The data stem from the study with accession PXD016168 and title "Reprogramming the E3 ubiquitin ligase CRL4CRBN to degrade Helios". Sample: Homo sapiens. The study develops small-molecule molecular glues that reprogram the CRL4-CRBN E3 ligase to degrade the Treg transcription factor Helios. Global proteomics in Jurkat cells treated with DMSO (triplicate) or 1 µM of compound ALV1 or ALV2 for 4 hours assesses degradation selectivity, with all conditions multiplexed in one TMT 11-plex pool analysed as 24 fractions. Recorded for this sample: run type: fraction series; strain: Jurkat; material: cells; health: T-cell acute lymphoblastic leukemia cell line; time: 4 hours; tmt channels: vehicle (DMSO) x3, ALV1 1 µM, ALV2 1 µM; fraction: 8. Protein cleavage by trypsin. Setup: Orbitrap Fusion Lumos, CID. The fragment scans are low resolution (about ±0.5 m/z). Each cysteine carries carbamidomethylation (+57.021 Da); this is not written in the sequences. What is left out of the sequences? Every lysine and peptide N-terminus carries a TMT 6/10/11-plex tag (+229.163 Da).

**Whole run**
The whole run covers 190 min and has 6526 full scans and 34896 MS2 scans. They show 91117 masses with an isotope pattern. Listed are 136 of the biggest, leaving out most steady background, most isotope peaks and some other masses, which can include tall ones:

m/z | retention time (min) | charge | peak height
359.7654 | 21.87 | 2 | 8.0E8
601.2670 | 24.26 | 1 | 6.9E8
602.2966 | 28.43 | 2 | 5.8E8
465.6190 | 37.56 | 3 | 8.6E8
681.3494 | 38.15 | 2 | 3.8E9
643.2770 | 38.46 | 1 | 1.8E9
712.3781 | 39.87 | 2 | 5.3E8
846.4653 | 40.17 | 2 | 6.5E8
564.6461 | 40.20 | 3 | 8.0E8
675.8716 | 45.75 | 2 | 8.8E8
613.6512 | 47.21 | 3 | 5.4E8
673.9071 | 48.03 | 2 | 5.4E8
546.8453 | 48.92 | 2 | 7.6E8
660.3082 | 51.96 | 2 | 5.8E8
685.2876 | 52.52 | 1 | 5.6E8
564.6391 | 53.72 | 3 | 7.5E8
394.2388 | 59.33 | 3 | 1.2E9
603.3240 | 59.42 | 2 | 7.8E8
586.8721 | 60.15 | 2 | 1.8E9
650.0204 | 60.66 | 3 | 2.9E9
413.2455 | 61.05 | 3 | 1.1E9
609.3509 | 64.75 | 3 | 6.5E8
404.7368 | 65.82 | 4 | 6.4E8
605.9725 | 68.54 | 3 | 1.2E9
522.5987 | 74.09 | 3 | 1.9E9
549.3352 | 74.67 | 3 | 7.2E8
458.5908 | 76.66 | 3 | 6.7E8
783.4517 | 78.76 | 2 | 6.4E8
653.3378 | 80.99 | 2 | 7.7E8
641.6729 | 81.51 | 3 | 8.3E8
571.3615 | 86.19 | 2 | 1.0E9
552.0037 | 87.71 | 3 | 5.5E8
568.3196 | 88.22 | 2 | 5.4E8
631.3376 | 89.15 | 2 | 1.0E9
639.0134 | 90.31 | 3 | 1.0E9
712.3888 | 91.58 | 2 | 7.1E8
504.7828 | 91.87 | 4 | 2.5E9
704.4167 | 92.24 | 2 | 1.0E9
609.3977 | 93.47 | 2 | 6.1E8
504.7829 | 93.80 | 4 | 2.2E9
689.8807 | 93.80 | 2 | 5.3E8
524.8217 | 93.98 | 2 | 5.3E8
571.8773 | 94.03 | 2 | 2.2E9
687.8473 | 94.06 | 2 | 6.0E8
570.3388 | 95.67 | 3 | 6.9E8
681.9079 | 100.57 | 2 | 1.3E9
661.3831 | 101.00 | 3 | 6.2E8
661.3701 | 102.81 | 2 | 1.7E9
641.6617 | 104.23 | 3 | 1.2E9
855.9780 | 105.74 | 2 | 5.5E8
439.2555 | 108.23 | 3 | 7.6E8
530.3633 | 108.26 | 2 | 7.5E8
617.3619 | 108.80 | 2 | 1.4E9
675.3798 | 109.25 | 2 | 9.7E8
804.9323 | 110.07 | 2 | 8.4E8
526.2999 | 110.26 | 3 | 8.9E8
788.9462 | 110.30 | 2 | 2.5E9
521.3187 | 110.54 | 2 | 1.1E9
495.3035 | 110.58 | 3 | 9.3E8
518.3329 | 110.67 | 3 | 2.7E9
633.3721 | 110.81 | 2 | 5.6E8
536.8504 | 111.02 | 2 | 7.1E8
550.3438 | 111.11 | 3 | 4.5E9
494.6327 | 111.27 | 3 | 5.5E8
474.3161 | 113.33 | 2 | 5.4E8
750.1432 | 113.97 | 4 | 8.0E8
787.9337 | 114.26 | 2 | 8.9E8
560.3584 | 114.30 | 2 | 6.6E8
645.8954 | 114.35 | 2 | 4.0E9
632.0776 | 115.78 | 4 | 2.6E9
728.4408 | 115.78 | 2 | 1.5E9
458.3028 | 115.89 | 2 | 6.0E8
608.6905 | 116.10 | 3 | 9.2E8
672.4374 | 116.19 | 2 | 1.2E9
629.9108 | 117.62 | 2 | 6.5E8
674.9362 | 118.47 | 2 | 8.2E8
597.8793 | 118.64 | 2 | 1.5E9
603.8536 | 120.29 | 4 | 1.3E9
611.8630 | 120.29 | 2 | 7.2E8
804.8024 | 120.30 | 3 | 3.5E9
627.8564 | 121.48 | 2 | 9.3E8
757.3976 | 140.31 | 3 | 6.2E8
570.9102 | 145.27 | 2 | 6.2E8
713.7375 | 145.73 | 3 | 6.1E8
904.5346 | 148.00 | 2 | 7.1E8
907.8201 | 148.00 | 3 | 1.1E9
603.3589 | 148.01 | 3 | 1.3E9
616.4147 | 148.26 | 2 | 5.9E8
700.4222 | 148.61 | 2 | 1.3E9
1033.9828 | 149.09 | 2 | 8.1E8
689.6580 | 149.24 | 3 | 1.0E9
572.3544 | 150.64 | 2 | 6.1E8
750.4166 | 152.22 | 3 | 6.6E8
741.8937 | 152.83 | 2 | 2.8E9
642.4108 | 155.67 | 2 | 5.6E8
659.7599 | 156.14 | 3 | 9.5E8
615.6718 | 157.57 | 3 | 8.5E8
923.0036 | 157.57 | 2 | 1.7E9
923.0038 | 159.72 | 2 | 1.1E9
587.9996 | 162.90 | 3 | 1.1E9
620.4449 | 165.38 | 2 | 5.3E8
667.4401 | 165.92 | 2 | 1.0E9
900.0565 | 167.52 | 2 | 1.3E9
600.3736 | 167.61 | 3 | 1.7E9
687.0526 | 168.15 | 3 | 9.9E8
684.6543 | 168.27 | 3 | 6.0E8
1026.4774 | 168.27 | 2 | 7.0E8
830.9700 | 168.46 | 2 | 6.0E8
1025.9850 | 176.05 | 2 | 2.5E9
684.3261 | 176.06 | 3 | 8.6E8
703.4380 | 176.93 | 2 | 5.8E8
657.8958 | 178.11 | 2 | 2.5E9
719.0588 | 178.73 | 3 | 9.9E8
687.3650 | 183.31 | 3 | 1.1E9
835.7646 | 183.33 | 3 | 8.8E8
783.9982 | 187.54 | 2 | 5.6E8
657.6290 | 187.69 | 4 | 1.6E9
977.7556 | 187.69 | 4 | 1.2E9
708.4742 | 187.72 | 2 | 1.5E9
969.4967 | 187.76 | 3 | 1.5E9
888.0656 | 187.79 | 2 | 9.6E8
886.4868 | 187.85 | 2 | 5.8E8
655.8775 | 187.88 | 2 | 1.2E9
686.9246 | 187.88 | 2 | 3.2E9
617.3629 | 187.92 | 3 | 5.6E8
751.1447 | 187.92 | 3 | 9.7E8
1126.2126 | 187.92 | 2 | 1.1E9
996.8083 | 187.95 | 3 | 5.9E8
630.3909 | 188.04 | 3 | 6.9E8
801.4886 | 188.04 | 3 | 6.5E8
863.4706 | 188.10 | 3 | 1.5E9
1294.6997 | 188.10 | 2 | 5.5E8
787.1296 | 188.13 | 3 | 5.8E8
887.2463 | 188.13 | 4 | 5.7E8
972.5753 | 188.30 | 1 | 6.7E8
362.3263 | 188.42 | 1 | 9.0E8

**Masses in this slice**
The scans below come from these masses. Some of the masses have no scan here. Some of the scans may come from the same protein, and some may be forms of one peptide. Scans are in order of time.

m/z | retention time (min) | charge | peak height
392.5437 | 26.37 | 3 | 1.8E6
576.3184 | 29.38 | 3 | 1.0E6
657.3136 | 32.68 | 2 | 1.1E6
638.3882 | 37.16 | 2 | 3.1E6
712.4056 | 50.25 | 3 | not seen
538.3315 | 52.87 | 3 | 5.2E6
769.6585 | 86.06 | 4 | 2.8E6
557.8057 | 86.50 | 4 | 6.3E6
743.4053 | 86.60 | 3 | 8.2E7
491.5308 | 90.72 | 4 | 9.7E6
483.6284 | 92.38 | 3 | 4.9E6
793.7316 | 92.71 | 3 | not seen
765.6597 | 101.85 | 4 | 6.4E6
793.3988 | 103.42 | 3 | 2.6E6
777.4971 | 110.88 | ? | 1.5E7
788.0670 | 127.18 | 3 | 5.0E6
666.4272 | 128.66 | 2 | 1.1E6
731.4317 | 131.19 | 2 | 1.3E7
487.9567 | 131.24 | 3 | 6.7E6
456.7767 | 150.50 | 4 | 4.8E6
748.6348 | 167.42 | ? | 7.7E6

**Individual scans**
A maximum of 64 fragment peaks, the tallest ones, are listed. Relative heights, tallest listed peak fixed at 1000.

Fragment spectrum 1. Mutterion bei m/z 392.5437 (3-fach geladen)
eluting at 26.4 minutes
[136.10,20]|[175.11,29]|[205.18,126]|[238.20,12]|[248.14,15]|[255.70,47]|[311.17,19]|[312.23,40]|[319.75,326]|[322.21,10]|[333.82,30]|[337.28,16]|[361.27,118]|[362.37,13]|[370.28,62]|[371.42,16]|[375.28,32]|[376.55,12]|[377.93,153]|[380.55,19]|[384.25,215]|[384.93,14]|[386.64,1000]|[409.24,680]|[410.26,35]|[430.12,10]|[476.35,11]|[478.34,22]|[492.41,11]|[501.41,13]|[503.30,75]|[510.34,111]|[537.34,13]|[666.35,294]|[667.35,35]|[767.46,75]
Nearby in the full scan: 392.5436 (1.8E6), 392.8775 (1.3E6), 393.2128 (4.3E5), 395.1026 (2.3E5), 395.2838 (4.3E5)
What each peak is: 136.10: imm Y; 175.11: y1; 205.18: y3++; 255.70: y4++; 312.23: y2; 333.82: b3++; 375.28: b4-H2O++; 384.25: b4++; 386.64: parent-H2O+++; 409.24: y3; 410.26: y3 13C; 503.30: b2; 510.34: y4; 666.35: b3; 667.35: b3 13C; 767.46: b4
Top hit: SWYTPHR
Match probability: 99%
Other contenders: none in contention

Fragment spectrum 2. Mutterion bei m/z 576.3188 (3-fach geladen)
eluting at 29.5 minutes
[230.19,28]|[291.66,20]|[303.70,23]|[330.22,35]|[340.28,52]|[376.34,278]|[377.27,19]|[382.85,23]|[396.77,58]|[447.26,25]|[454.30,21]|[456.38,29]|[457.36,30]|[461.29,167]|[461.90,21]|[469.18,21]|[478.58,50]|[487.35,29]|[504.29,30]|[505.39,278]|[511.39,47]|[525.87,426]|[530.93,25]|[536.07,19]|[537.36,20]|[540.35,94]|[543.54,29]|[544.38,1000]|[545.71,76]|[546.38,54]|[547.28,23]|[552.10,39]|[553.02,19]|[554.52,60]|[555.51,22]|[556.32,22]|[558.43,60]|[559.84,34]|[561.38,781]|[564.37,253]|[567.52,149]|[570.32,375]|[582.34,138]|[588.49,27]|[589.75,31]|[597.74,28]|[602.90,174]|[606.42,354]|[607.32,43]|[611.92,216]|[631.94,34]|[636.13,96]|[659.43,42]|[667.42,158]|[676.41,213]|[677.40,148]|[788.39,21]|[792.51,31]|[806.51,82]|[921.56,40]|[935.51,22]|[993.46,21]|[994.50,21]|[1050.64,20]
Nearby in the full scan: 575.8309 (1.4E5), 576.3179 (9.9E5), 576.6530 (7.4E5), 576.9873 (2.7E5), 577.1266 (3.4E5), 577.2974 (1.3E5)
What each peak is: 303.70: y3++; 340.28: b5++; 376.34: y1; 377.27: y1 13C; 396.77: b6++; 454.30: b2; 461.29: b7++; 487.35: y2-H2O; 505.39: y2; 511.39: b3; 525.87: b8++; 561.38: b9++; 564.37: b4-H2O or y8-H2O++; 570.32: parent-H2O+++; 582.34: b4; 588.49: y3-H2O; 602.90: b10-H2O++; 606.42: y3; 607.32: y3 13C; 611.92: b10++; 659.43: y4-H2O; 667.42: b11-H2O++; 676.41: b11++; 677.40: y4; 792.51: b6; 806.51: y5; 921.56: b7; 935.51: y6; 1050.64: b8
Top hit: SHGAPLEEATEK
Match probability: 99%
Other contenders: none in contention

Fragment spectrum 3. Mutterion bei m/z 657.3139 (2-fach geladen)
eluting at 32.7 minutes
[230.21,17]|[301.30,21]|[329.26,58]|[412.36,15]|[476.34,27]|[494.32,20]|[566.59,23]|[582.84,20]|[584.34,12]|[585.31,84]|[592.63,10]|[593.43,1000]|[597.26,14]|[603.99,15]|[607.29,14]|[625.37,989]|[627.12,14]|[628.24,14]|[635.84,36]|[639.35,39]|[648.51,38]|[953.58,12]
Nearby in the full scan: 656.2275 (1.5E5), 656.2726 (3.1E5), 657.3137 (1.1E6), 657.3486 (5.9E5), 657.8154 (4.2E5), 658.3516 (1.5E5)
What each peak is: 476.34: y7-H2O++; 648.51: parent-H2O++
Top hit: DTTCM(+15.99)VWR
Match probability: 90%
Other contenders: none in contention

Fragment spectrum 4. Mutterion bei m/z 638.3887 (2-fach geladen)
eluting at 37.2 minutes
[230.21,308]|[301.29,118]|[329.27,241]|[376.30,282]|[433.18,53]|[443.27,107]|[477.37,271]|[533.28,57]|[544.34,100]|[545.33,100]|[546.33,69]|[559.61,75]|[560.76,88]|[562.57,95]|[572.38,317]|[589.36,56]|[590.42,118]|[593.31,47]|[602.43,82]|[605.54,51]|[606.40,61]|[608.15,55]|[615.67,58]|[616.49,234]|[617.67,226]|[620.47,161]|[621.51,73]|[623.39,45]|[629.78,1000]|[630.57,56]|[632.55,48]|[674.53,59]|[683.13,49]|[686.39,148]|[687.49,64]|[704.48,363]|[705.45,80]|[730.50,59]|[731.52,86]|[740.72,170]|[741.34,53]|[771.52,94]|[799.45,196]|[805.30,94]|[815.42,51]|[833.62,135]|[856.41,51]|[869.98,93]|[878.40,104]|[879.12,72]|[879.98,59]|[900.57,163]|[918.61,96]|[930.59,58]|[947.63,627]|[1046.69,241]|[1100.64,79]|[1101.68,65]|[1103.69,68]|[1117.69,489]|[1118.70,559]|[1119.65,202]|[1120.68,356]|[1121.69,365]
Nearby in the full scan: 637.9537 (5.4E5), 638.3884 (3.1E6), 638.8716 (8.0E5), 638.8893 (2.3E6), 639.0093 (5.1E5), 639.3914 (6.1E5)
What each peak is: 301.29: a1; 329.27: b1; 376.30: y1; 443.27: b2; 477.37: y2; 544.34: a3; 572.38: b3; 590.42: y3; 629.78: parent-H2O++; 686.39: b4; 704.48: y4; 705.45: y4 13C; 771.52: a5; 799.45: b5; 815.42: y5-H2O; 833.62: y5; 900.57: b6; 930.59: y6-NH3; 947.63: y6
Top hit: VNENLTK
Match probability: 99%
Other contenders: none in contention

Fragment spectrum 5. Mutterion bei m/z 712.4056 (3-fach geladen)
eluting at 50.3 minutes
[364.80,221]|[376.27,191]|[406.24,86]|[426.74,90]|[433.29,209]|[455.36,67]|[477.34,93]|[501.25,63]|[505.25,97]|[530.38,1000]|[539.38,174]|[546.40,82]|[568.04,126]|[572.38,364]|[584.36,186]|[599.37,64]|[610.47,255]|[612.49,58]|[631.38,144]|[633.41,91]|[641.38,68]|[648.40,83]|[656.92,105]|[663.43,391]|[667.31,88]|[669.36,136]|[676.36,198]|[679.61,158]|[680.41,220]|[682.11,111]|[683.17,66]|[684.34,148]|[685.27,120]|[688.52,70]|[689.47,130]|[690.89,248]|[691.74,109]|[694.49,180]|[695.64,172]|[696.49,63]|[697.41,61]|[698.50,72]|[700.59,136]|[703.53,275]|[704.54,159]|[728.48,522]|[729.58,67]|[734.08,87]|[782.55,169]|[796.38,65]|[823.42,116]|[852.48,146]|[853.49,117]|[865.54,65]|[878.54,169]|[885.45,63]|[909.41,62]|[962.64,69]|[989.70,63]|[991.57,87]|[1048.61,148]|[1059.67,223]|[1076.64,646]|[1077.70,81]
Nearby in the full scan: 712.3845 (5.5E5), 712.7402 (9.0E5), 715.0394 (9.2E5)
What each peak is: 364.80: y5++; 376.27: y1; 433.29: y6++; 477.34: y2; 501.25: b3; 572.38: b4; 599.37: y10-H2O++; 612.49: y17+++; 631.38: y4; 641.38: a5; 656.92: y11++; 669.36: b5; 728.48: y5; 729.58: y5 13C; 734.08: y13++; 782.55: y14++; 823.42: b7; 865.54: y6; 962.64: y7; 1059.67: y8; 1076.64: b10; 1077.70: b10 13C
Top hit: AEAAPPGPGVPPHPPGTK
Match probability: 99%
Other contenders: none in contention

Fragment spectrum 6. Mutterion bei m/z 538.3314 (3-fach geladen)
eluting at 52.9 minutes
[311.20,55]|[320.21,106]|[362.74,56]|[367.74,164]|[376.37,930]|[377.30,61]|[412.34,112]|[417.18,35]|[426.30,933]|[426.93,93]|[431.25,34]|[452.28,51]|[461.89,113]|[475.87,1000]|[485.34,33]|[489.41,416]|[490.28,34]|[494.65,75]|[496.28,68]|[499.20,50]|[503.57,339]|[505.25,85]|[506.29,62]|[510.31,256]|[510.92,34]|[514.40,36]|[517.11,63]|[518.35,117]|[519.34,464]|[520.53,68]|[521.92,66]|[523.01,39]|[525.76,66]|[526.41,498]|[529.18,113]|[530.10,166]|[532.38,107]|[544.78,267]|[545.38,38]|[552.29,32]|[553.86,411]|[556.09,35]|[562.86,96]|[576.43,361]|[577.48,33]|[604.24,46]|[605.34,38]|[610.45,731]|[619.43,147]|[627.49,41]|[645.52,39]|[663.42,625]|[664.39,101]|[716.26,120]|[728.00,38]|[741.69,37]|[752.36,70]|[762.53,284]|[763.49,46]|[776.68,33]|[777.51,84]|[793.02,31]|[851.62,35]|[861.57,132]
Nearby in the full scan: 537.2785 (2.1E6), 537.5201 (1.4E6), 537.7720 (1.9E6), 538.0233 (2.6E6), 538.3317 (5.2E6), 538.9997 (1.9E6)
What each peak is: 320.21: b4++; 367.74: b5-H2O++; 376.37: y1; 377.30: y1 13C; 426.30: b6++; 475.87: b7++; 489.41: y2; 490.28: y2 13C; 510.31: b8-H2O++; 519.34: b8++; 532.38: parent-H2O+++; 552.29: b3; 553.86: b9-H2O++; 562.86: b9++; 576.43: y3; 577.48: y3 13C; 610.45: b10-H2O++; 619.43: b10++ or y10-H2O++; 663.42: y4; 664.39: y4 13C; 762.53: y5; 763.49: y5 13C; 851.62: b6; 861.57: y6
Top hit: QGHSIVVSSLK
Match probability: 99%
Other contenders: none in contention

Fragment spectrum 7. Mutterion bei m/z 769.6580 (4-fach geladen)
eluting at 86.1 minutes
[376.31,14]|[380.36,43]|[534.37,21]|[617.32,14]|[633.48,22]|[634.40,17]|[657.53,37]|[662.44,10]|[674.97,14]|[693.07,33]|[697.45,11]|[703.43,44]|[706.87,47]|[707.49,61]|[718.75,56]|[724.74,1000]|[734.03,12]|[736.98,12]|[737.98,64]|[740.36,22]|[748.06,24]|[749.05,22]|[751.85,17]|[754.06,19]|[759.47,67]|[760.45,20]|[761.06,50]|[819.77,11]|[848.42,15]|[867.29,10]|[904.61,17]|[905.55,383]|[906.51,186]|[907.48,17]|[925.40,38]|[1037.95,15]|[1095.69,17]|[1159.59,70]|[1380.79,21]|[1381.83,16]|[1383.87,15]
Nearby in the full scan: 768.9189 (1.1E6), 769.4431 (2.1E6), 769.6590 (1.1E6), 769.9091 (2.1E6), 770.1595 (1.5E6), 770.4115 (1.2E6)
What each peak is: 380.36: y5++; 534.37: y3; 703.43: b4; 707.49: y11++; 724.74: y18+++; 740.36: b18+++; 759.47: y5; 760.45: y5 13C; 905.55: b6; 906.51: b6 13C; 925.40: y15++
Top hit: VNLFSDPPQPNHSIHTGM(+15.99)VPQGTK
Match probability: 98%
Other contenders: none in contention

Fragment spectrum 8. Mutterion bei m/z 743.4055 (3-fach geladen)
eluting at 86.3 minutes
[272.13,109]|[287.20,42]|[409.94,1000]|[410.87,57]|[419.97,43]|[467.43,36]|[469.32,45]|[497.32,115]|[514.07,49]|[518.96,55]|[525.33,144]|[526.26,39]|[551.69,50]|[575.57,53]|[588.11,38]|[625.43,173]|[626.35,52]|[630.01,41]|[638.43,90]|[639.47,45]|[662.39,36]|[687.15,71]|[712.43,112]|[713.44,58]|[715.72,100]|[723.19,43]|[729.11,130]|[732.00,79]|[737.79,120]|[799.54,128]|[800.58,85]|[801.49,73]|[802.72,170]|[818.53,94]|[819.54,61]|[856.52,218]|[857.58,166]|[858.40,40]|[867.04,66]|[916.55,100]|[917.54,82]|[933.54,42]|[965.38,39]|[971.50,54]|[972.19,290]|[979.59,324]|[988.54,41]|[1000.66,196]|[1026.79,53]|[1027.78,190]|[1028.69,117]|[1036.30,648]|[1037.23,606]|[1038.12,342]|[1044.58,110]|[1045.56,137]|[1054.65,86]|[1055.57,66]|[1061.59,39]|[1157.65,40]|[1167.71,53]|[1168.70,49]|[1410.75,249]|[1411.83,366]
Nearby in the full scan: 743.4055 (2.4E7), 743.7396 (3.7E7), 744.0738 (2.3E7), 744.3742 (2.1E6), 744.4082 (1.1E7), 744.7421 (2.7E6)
What each peak is: 272.13: y2; 287.20: b1; 409.94: y6++; 467.43: y7++; 469.32: a3; 497.32: b3; 518.96: b9-H2O++; 525.33: y4-NH3; 526.26: y4-NH3 13C; 588.11: y9++; 625.43: b4; 626.35: b4 13C; 638.43: y10++ or y5-NH3; 687.15: y11++; 712.43: b5; 713.44: b5 13C; 715.72: y12++; 737.79: parent-H2O+++; 799.54: b6; 800.58: b6 13C; 802.72: y14++; 818.53: y6; 819.54: y6 13C; 856.52: b7; 916.55: y7-NH3; 933.54: y7; 971.50: y17++; 1027.78: b17++; 1044.58: y8-NH3; 1054.65: b9; 1055.57: b9 13C; 1061.59: y8; 1157.65: y9-NH3; 1167.71: b10; 1168.70: b10 13C; 1410.75: b12
Top hit: GPIQSSGPTIQDYLNRPR
Match probability: 99%
Other contenders: none in contention

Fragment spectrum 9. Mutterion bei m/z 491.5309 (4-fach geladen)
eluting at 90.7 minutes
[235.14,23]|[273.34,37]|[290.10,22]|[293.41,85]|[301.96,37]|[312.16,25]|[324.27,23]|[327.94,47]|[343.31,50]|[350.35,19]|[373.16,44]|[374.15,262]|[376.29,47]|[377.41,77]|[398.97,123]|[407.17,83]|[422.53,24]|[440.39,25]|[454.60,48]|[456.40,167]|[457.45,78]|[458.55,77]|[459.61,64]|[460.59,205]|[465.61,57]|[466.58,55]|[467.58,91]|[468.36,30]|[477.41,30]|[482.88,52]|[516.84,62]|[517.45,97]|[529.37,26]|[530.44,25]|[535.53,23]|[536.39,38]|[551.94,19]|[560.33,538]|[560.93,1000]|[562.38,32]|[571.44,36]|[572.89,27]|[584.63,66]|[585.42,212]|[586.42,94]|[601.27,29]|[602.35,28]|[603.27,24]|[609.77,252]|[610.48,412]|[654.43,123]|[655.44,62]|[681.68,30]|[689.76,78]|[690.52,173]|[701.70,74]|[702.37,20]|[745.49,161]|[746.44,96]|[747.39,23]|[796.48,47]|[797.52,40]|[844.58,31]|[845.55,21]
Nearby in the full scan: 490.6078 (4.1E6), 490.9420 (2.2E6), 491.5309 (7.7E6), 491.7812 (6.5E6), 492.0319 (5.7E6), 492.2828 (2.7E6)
What each peak is: 293.41: b3++; 343.31: b1; 374.15: y7+++; 376.29: y1; 398.97: y4++; 407.17: y8+++; 456.40: b2; 460.59: y9+++; 467.58: y5++; 560.33: y7++; 562.38: y2; 585.42: b3; 586.42: b3 13C; 609.77: y8++; 745.49: b4; 746.44: b4 13C; 796.48: y4; 844.58: b5; 845.55: b5 13C
Top hit: IIECVSVHPHWK
Match probability: 99%
Other contenders: none in contention

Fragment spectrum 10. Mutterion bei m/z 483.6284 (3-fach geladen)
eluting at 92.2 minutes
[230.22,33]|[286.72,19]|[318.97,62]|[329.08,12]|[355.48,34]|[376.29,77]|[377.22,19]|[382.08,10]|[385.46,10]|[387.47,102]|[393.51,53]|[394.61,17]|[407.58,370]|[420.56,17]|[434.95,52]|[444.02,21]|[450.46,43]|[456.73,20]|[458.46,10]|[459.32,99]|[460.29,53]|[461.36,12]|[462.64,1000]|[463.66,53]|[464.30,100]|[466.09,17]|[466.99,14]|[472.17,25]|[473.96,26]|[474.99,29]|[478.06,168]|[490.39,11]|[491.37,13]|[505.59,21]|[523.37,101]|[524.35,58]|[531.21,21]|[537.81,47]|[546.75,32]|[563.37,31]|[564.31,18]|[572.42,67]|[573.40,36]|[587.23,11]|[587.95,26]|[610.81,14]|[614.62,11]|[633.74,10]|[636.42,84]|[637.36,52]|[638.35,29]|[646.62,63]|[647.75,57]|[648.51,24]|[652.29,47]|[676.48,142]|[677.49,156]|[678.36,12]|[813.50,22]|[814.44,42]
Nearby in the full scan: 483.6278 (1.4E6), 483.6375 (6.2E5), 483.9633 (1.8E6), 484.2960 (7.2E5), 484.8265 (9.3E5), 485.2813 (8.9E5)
What each peak is: 376.29: y1; 377.22: y1 13C; 387.47: y4++; 407.58: b5++; 444.02: y5++; 478.06: parent-H2O+++; 523.37: y2; 563.37: b3; 636.42: y3; 676.48: b4; 813.50: b5
Top hit: SVFLHLM(+15.99)K
Match probability: 50%
Other contenders: none in contention

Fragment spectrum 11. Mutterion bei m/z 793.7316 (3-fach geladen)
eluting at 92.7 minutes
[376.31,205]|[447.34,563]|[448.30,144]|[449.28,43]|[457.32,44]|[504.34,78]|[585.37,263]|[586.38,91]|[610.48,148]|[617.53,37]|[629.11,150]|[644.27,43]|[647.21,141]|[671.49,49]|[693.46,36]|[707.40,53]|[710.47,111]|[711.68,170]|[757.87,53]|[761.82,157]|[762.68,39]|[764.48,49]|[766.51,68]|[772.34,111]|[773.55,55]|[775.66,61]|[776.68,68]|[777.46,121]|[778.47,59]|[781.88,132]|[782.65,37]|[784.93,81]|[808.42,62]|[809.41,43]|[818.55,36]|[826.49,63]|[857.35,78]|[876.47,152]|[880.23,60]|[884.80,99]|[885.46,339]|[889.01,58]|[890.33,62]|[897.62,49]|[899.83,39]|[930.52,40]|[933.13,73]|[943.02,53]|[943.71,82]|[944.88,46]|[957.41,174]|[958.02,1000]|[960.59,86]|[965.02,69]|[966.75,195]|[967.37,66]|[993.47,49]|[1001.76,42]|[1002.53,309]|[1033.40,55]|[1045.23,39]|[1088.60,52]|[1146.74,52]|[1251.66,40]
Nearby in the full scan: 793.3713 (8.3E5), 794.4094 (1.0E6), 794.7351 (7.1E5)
What each peak is: 376.31: y1; 447.34: y2; 448.30: y2 13C; 457.32: b2; 585.37: b3; 586.38: b3 13C; 610.48: y3; 617.53: y8++; 647.21: b9++; 693.46: y4-H2O; 711.68: b10++; 766.51: b5-NH3; 808.42: y5-H2O; 826.49: y5; 884.80: b13++; 897.62: y13++; 930.52: b6; 957.41: y6 or b14-H2O++; 966.75: b14++
Top hit: QVQPTM(+15.99)SQFEMDTYAK with an M+1 precursor
Match probability: 90%
Other contenders: none in contention

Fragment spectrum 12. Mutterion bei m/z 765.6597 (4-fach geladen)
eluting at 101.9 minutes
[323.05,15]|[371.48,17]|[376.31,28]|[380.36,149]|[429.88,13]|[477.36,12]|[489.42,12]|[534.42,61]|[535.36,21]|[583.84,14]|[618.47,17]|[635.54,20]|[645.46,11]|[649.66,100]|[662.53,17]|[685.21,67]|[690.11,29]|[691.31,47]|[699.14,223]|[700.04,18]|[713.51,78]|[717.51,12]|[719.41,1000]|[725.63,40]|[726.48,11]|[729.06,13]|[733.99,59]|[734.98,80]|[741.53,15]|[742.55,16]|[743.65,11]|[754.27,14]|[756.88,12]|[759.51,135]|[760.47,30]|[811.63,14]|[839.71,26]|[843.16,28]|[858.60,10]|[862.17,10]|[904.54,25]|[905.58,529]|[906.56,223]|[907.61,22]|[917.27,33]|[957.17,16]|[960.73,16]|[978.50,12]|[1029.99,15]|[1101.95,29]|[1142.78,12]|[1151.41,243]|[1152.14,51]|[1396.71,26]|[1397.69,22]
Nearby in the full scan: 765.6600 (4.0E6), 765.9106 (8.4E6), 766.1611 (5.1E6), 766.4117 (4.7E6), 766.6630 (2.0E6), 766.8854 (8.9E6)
Compared with scan 7, the neutral mass is about 15.99 Da lighter. Recurring here: that scan's b6, y3, y5 and y5++. Moved by the same mass, divided by the ion's charge: that scan's b18+++ to 734.98, y15++ to 917.27, y18+++ to 719.41.
What each peak is: 376.31: y1; 380.36: y5++; 534.42: y3; 535.36: y3 13C; 691.31: b17+++; 719.41: y18+++; 733.99: y12-H2O++; 734.98: b18+++; 759.51: y5; 760.47: y5 13C; 843.16: b21+++; 905.58: b6; 906.56: b6 13C; 917.27: y15++; 1101.95: b18++; 1151.41: b19++
Top hit: VNLFSDPPQPNHSIHTGMVPQGTK
Match probability: 99%
Other contenders: none in contention

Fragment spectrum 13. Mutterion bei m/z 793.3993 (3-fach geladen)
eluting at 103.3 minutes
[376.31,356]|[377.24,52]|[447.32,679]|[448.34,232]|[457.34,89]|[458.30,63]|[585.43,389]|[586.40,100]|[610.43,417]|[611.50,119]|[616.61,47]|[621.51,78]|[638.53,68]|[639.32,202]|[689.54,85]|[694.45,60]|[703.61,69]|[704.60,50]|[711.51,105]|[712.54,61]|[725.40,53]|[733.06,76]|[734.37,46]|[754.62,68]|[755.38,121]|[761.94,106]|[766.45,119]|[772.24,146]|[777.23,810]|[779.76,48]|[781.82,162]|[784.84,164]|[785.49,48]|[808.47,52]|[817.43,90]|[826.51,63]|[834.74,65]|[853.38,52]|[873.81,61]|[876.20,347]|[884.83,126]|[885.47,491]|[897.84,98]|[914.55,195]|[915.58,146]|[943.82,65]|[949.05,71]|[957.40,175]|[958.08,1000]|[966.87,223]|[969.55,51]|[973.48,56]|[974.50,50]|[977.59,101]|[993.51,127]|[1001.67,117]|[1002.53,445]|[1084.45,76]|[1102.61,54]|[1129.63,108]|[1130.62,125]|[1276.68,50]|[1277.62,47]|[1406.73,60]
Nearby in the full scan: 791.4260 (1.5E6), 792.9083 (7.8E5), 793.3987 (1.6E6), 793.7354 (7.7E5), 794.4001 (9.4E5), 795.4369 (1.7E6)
What each peak is: 376.31: y1; 377.24: y1 13C; 447.32: y2; 448.34: y2 13C; 457.34: b2; 585.43: b3; 586.40: b3 13C; 610.43: y3; 611.50: y3 13C; 639.32: b9++; 689.54: y9++; 703.61: b10++; 711.51: y4; 712.54: y4 13C; 733.06: y10++; 766.45: b5-NH3; 777.23: b11++; 808.47: y5-H2O; 826.51: y5; 876.20: b13-H2O++; 884.83: b13++; 897.84: y13++; 914.55: b6; 915.58: b6 13C; 957.40: b14-H2O++; 966.87: b14++; 973.48: y6; 1001.67: b7; 1102.61: y7; 1129.63: b8; 1276.68: b9; 1277.62: b9 13C
Top hit: QVQPTMSQFEM(+15.99)DTYAK
Match probability: 99%
Other contenders: none in contention

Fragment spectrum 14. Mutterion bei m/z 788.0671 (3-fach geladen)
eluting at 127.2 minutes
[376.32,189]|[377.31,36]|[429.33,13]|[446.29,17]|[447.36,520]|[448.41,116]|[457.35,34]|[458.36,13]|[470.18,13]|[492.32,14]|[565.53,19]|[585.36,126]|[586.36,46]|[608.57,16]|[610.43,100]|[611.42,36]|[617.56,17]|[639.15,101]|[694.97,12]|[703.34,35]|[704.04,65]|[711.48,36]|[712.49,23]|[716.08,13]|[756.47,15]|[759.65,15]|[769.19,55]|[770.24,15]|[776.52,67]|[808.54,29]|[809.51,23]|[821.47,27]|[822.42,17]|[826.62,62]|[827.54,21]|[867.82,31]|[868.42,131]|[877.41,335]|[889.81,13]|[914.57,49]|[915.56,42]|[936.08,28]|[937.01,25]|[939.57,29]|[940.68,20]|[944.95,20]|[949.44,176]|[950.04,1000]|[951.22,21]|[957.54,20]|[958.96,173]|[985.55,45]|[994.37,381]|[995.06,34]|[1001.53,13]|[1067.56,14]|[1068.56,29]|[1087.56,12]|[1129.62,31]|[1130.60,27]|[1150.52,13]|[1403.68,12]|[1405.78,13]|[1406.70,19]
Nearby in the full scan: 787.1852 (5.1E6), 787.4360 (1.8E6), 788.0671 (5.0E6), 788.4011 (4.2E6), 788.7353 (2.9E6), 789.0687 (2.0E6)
Compared with scan 13, the neutral mass is about 16.00 Da lighter. Recurring here: that scan's b6, b8, b9++, b10++, y1, y2, y3 and y4. Moved by the same mass: scan 13's y6 to 957.54.
What each peak is: 376.32: y1; 377.31: y1 13C; 447.36: y2; 448.41: y2 13C; 457.35: b2; 458.36: b2 13C; 585.36: b3; 586.36: b3 13C; 610.43: y3; 611.42: y3 13C; 639.15: b9++; 703.34: b10++; 711.48: y4; 808.54: y5-H2O; 877.41: b13++; 914.57: b6; 939.57: y6-H2O; 940.68: y6-H2O 13C; 949.44: b14-H2O++; 957.54: y6; 994.37: b15++; 1068.56: y7-H2O; 1129.62: b8; 1130.60: b8 13C; 1405.78: b10
Top hit: QVQPTMSQFEMDTYAK
Match probability: 99%
Other contenders: none in contention

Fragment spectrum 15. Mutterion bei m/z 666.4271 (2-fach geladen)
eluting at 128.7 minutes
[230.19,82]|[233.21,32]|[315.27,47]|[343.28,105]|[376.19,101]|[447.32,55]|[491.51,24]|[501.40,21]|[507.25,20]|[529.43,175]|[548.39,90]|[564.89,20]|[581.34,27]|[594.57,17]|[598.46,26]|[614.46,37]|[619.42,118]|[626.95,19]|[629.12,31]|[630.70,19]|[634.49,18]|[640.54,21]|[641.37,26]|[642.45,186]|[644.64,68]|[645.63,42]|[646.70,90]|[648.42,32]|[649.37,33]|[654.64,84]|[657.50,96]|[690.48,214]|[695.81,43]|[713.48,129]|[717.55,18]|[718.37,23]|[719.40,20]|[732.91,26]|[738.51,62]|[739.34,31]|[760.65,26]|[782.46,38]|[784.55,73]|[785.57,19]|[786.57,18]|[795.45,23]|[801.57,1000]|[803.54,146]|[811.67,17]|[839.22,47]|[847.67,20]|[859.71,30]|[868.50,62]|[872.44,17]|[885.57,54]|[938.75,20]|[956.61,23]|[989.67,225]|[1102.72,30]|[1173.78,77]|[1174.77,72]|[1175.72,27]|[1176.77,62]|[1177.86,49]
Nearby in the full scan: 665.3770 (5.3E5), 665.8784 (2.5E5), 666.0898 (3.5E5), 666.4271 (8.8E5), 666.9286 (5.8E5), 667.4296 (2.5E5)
What each peak is: 315.27: a1; 343.28: b1; 376.19: y1; 447.32: y2; 501.40: a2; 529.43: b2; 548.39: y3; 614.46: a3; 619.42: y4; 642.45: b3; 657.50: parent-H2O++; 690.48: y5; 713.48: b4; 784.55: b5; 803.54: y6; 885.57: b6; 956.61: b7; 989.67: y7
Top hit: LWIAATAK
Match probability: 99%
Other contenders: none in contention

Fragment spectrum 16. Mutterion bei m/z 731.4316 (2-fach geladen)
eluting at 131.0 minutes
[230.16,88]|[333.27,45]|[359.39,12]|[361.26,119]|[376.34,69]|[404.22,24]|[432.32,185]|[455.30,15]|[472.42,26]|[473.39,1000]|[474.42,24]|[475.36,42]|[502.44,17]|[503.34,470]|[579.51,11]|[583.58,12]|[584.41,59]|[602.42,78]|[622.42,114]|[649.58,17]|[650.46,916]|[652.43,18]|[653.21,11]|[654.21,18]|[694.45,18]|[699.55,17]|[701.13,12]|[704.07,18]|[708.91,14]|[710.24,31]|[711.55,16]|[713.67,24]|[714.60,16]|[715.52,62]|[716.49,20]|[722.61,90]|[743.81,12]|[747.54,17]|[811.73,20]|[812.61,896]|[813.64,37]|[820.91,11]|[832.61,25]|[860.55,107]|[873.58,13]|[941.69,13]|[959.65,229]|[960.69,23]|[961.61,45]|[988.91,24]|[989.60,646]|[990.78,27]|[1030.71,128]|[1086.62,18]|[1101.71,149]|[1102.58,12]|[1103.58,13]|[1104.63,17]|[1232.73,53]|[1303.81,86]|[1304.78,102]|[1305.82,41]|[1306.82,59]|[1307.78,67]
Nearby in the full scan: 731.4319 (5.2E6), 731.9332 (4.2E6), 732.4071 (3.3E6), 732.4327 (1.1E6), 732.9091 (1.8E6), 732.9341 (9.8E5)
What each peak is: 333.27: a1; 361.26: b1; 376.34: y1; 404.22: a2; 432.32: b2; 473.39: y2; 474.42: y2 13C; 475.36: a3; 503.34: b3; 584.41: y3-H2O; 602.42: y3; 622.42: a4; 650.46: b4; 715.52: y4; 716.49: y4 13C; 722.61: parent-H2O++; 812.61: y5; 813.64: y5 13C; 832.61: a6; 860.55: b6; 959.65: y6; 960.69: y6 13C; 961.61: a7; 989.60: b7; 990.78: b7 13C; 1030.71: y7; 1086.62: b8; 1101.71: y8; 1102.58: y8 13C
Top hit: MAAFPLEPK
Match probability: 99%
Other contenders: none in contention

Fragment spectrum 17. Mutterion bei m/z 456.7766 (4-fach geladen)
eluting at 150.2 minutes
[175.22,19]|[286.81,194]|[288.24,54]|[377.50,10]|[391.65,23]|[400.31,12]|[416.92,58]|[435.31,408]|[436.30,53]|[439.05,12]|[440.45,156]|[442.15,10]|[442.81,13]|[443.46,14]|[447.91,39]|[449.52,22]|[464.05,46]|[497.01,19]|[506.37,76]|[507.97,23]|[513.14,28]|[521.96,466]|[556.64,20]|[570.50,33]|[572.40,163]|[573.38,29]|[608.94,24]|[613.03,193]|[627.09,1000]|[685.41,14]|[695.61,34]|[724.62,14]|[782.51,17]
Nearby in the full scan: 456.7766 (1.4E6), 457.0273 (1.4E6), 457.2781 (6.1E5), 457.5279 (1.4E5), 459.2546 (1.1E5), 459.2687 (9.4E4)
What each peak is: 286.81: y4++; 288.24: y2; 391.65: y6++; 416.92: b5++; 435.31: y3; 436.30: y3 13C; 440.45: y11+++; 506.37: b2; 521.96: b7++; 570.50: b8++; 572.40: y4; 573.38: y4 13C; 627.09: b9++; 695.61: b10++; 782.51: y6
Top hit: FELGRPLPLHFLR
Match probability: 99%
Other contenders: none in contention

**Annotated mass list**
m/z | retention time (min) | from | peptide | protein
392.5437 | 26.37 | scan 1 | SWYTPHR | TRIP4
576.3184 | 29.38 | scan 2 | SHGAPLEEATEK | AKNA
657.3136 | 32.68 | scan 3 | DTTCM(+15.99)VWR | NBEAL2
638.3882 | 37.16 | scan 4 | VNENLTK | CCNB2
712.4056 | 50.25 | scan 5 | AEAAPPGPGVPPHPPGTK | AKNA
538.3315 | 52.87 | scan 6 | QGHSIVVSSLK | TTI1
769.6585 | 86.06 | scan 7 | VNLFSDPPQPNHSIHTGM(+15.99)VPQGTK | AKNA
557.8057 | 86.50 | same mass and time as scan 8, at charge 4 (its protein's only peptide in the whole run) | GPIQSSGPTIQDYLNRPR | FAM133B (rests on one peptide)
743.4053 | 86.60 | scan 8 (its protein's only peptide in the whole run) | GPIQSSGPTIQDYLNRPR | FAM133B (rests on one peptide)
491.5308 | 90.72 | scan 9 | IIECVSVHPHWK | TTI1
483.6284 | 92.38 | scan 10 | SVFLHLM(+15.99)K (uncertain) | TTI1, if the peptide is right
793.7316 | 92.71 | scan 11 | QVQPTM(+15.99)SQFEMDTYAK with an M+1 precursor | NBEAL2
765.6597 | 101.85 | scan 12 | VNLFSDPPQPNHSIHTGMVPQGTK | AKNA
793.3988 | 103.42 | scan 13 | QVQPTMSQFEM(+15.99)DTYAK | NBEAL2
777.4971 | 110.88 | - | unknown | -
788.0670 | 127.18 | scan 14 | QVQPTMSQFEMDTYAK | NBEAL2
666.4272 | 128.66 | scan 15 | LWIAATAK | TRIP4
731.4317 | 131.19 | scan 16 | MAAFPLEPK | DHX33
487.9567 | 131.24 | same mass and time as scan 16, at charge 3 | MAAFPLEPK | DHX33
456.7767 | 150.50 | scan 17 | FELGRPLPLHFLR | CCNB2
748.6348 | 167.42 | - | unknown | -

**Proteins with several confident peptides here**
- Scans 1 and 15: 2 peptides of Activating signal cointegrator 1 (TRIP4, Q15650). These scans cover residues 458-464 and 467-474 of its 581 residues.
- Scans 2, 5, 7 and 12: 3 peptides of Microtubule organization protein AKNA (AKNA, Q7Z591). These scans cover residues 473-496, 825-836 and 861-878 of its 1439 residues.
- Scans 3, 11, 13 and 14: 2 peptides of Neurobeachin-like protein 2 (NBEAL2, Q6ZNJ1). These scans cover residues 1717-1732 and 2523-2530 of its 2754 residues.
- Scans 4 and 17: 2 peptides of G2/mitotic-specific cyclin-B2 (CCNB2, O95067). These scans cover residues 259-271 and 354-360 of its 398 residues.
- Scans 6 and 9: 2 peptides of TELO2-interacting protein 1 homolog (TTI1, O43156). These scans cover residues 227-237 and 294-305 of its 1089 residues. Scan 10 may belong here too.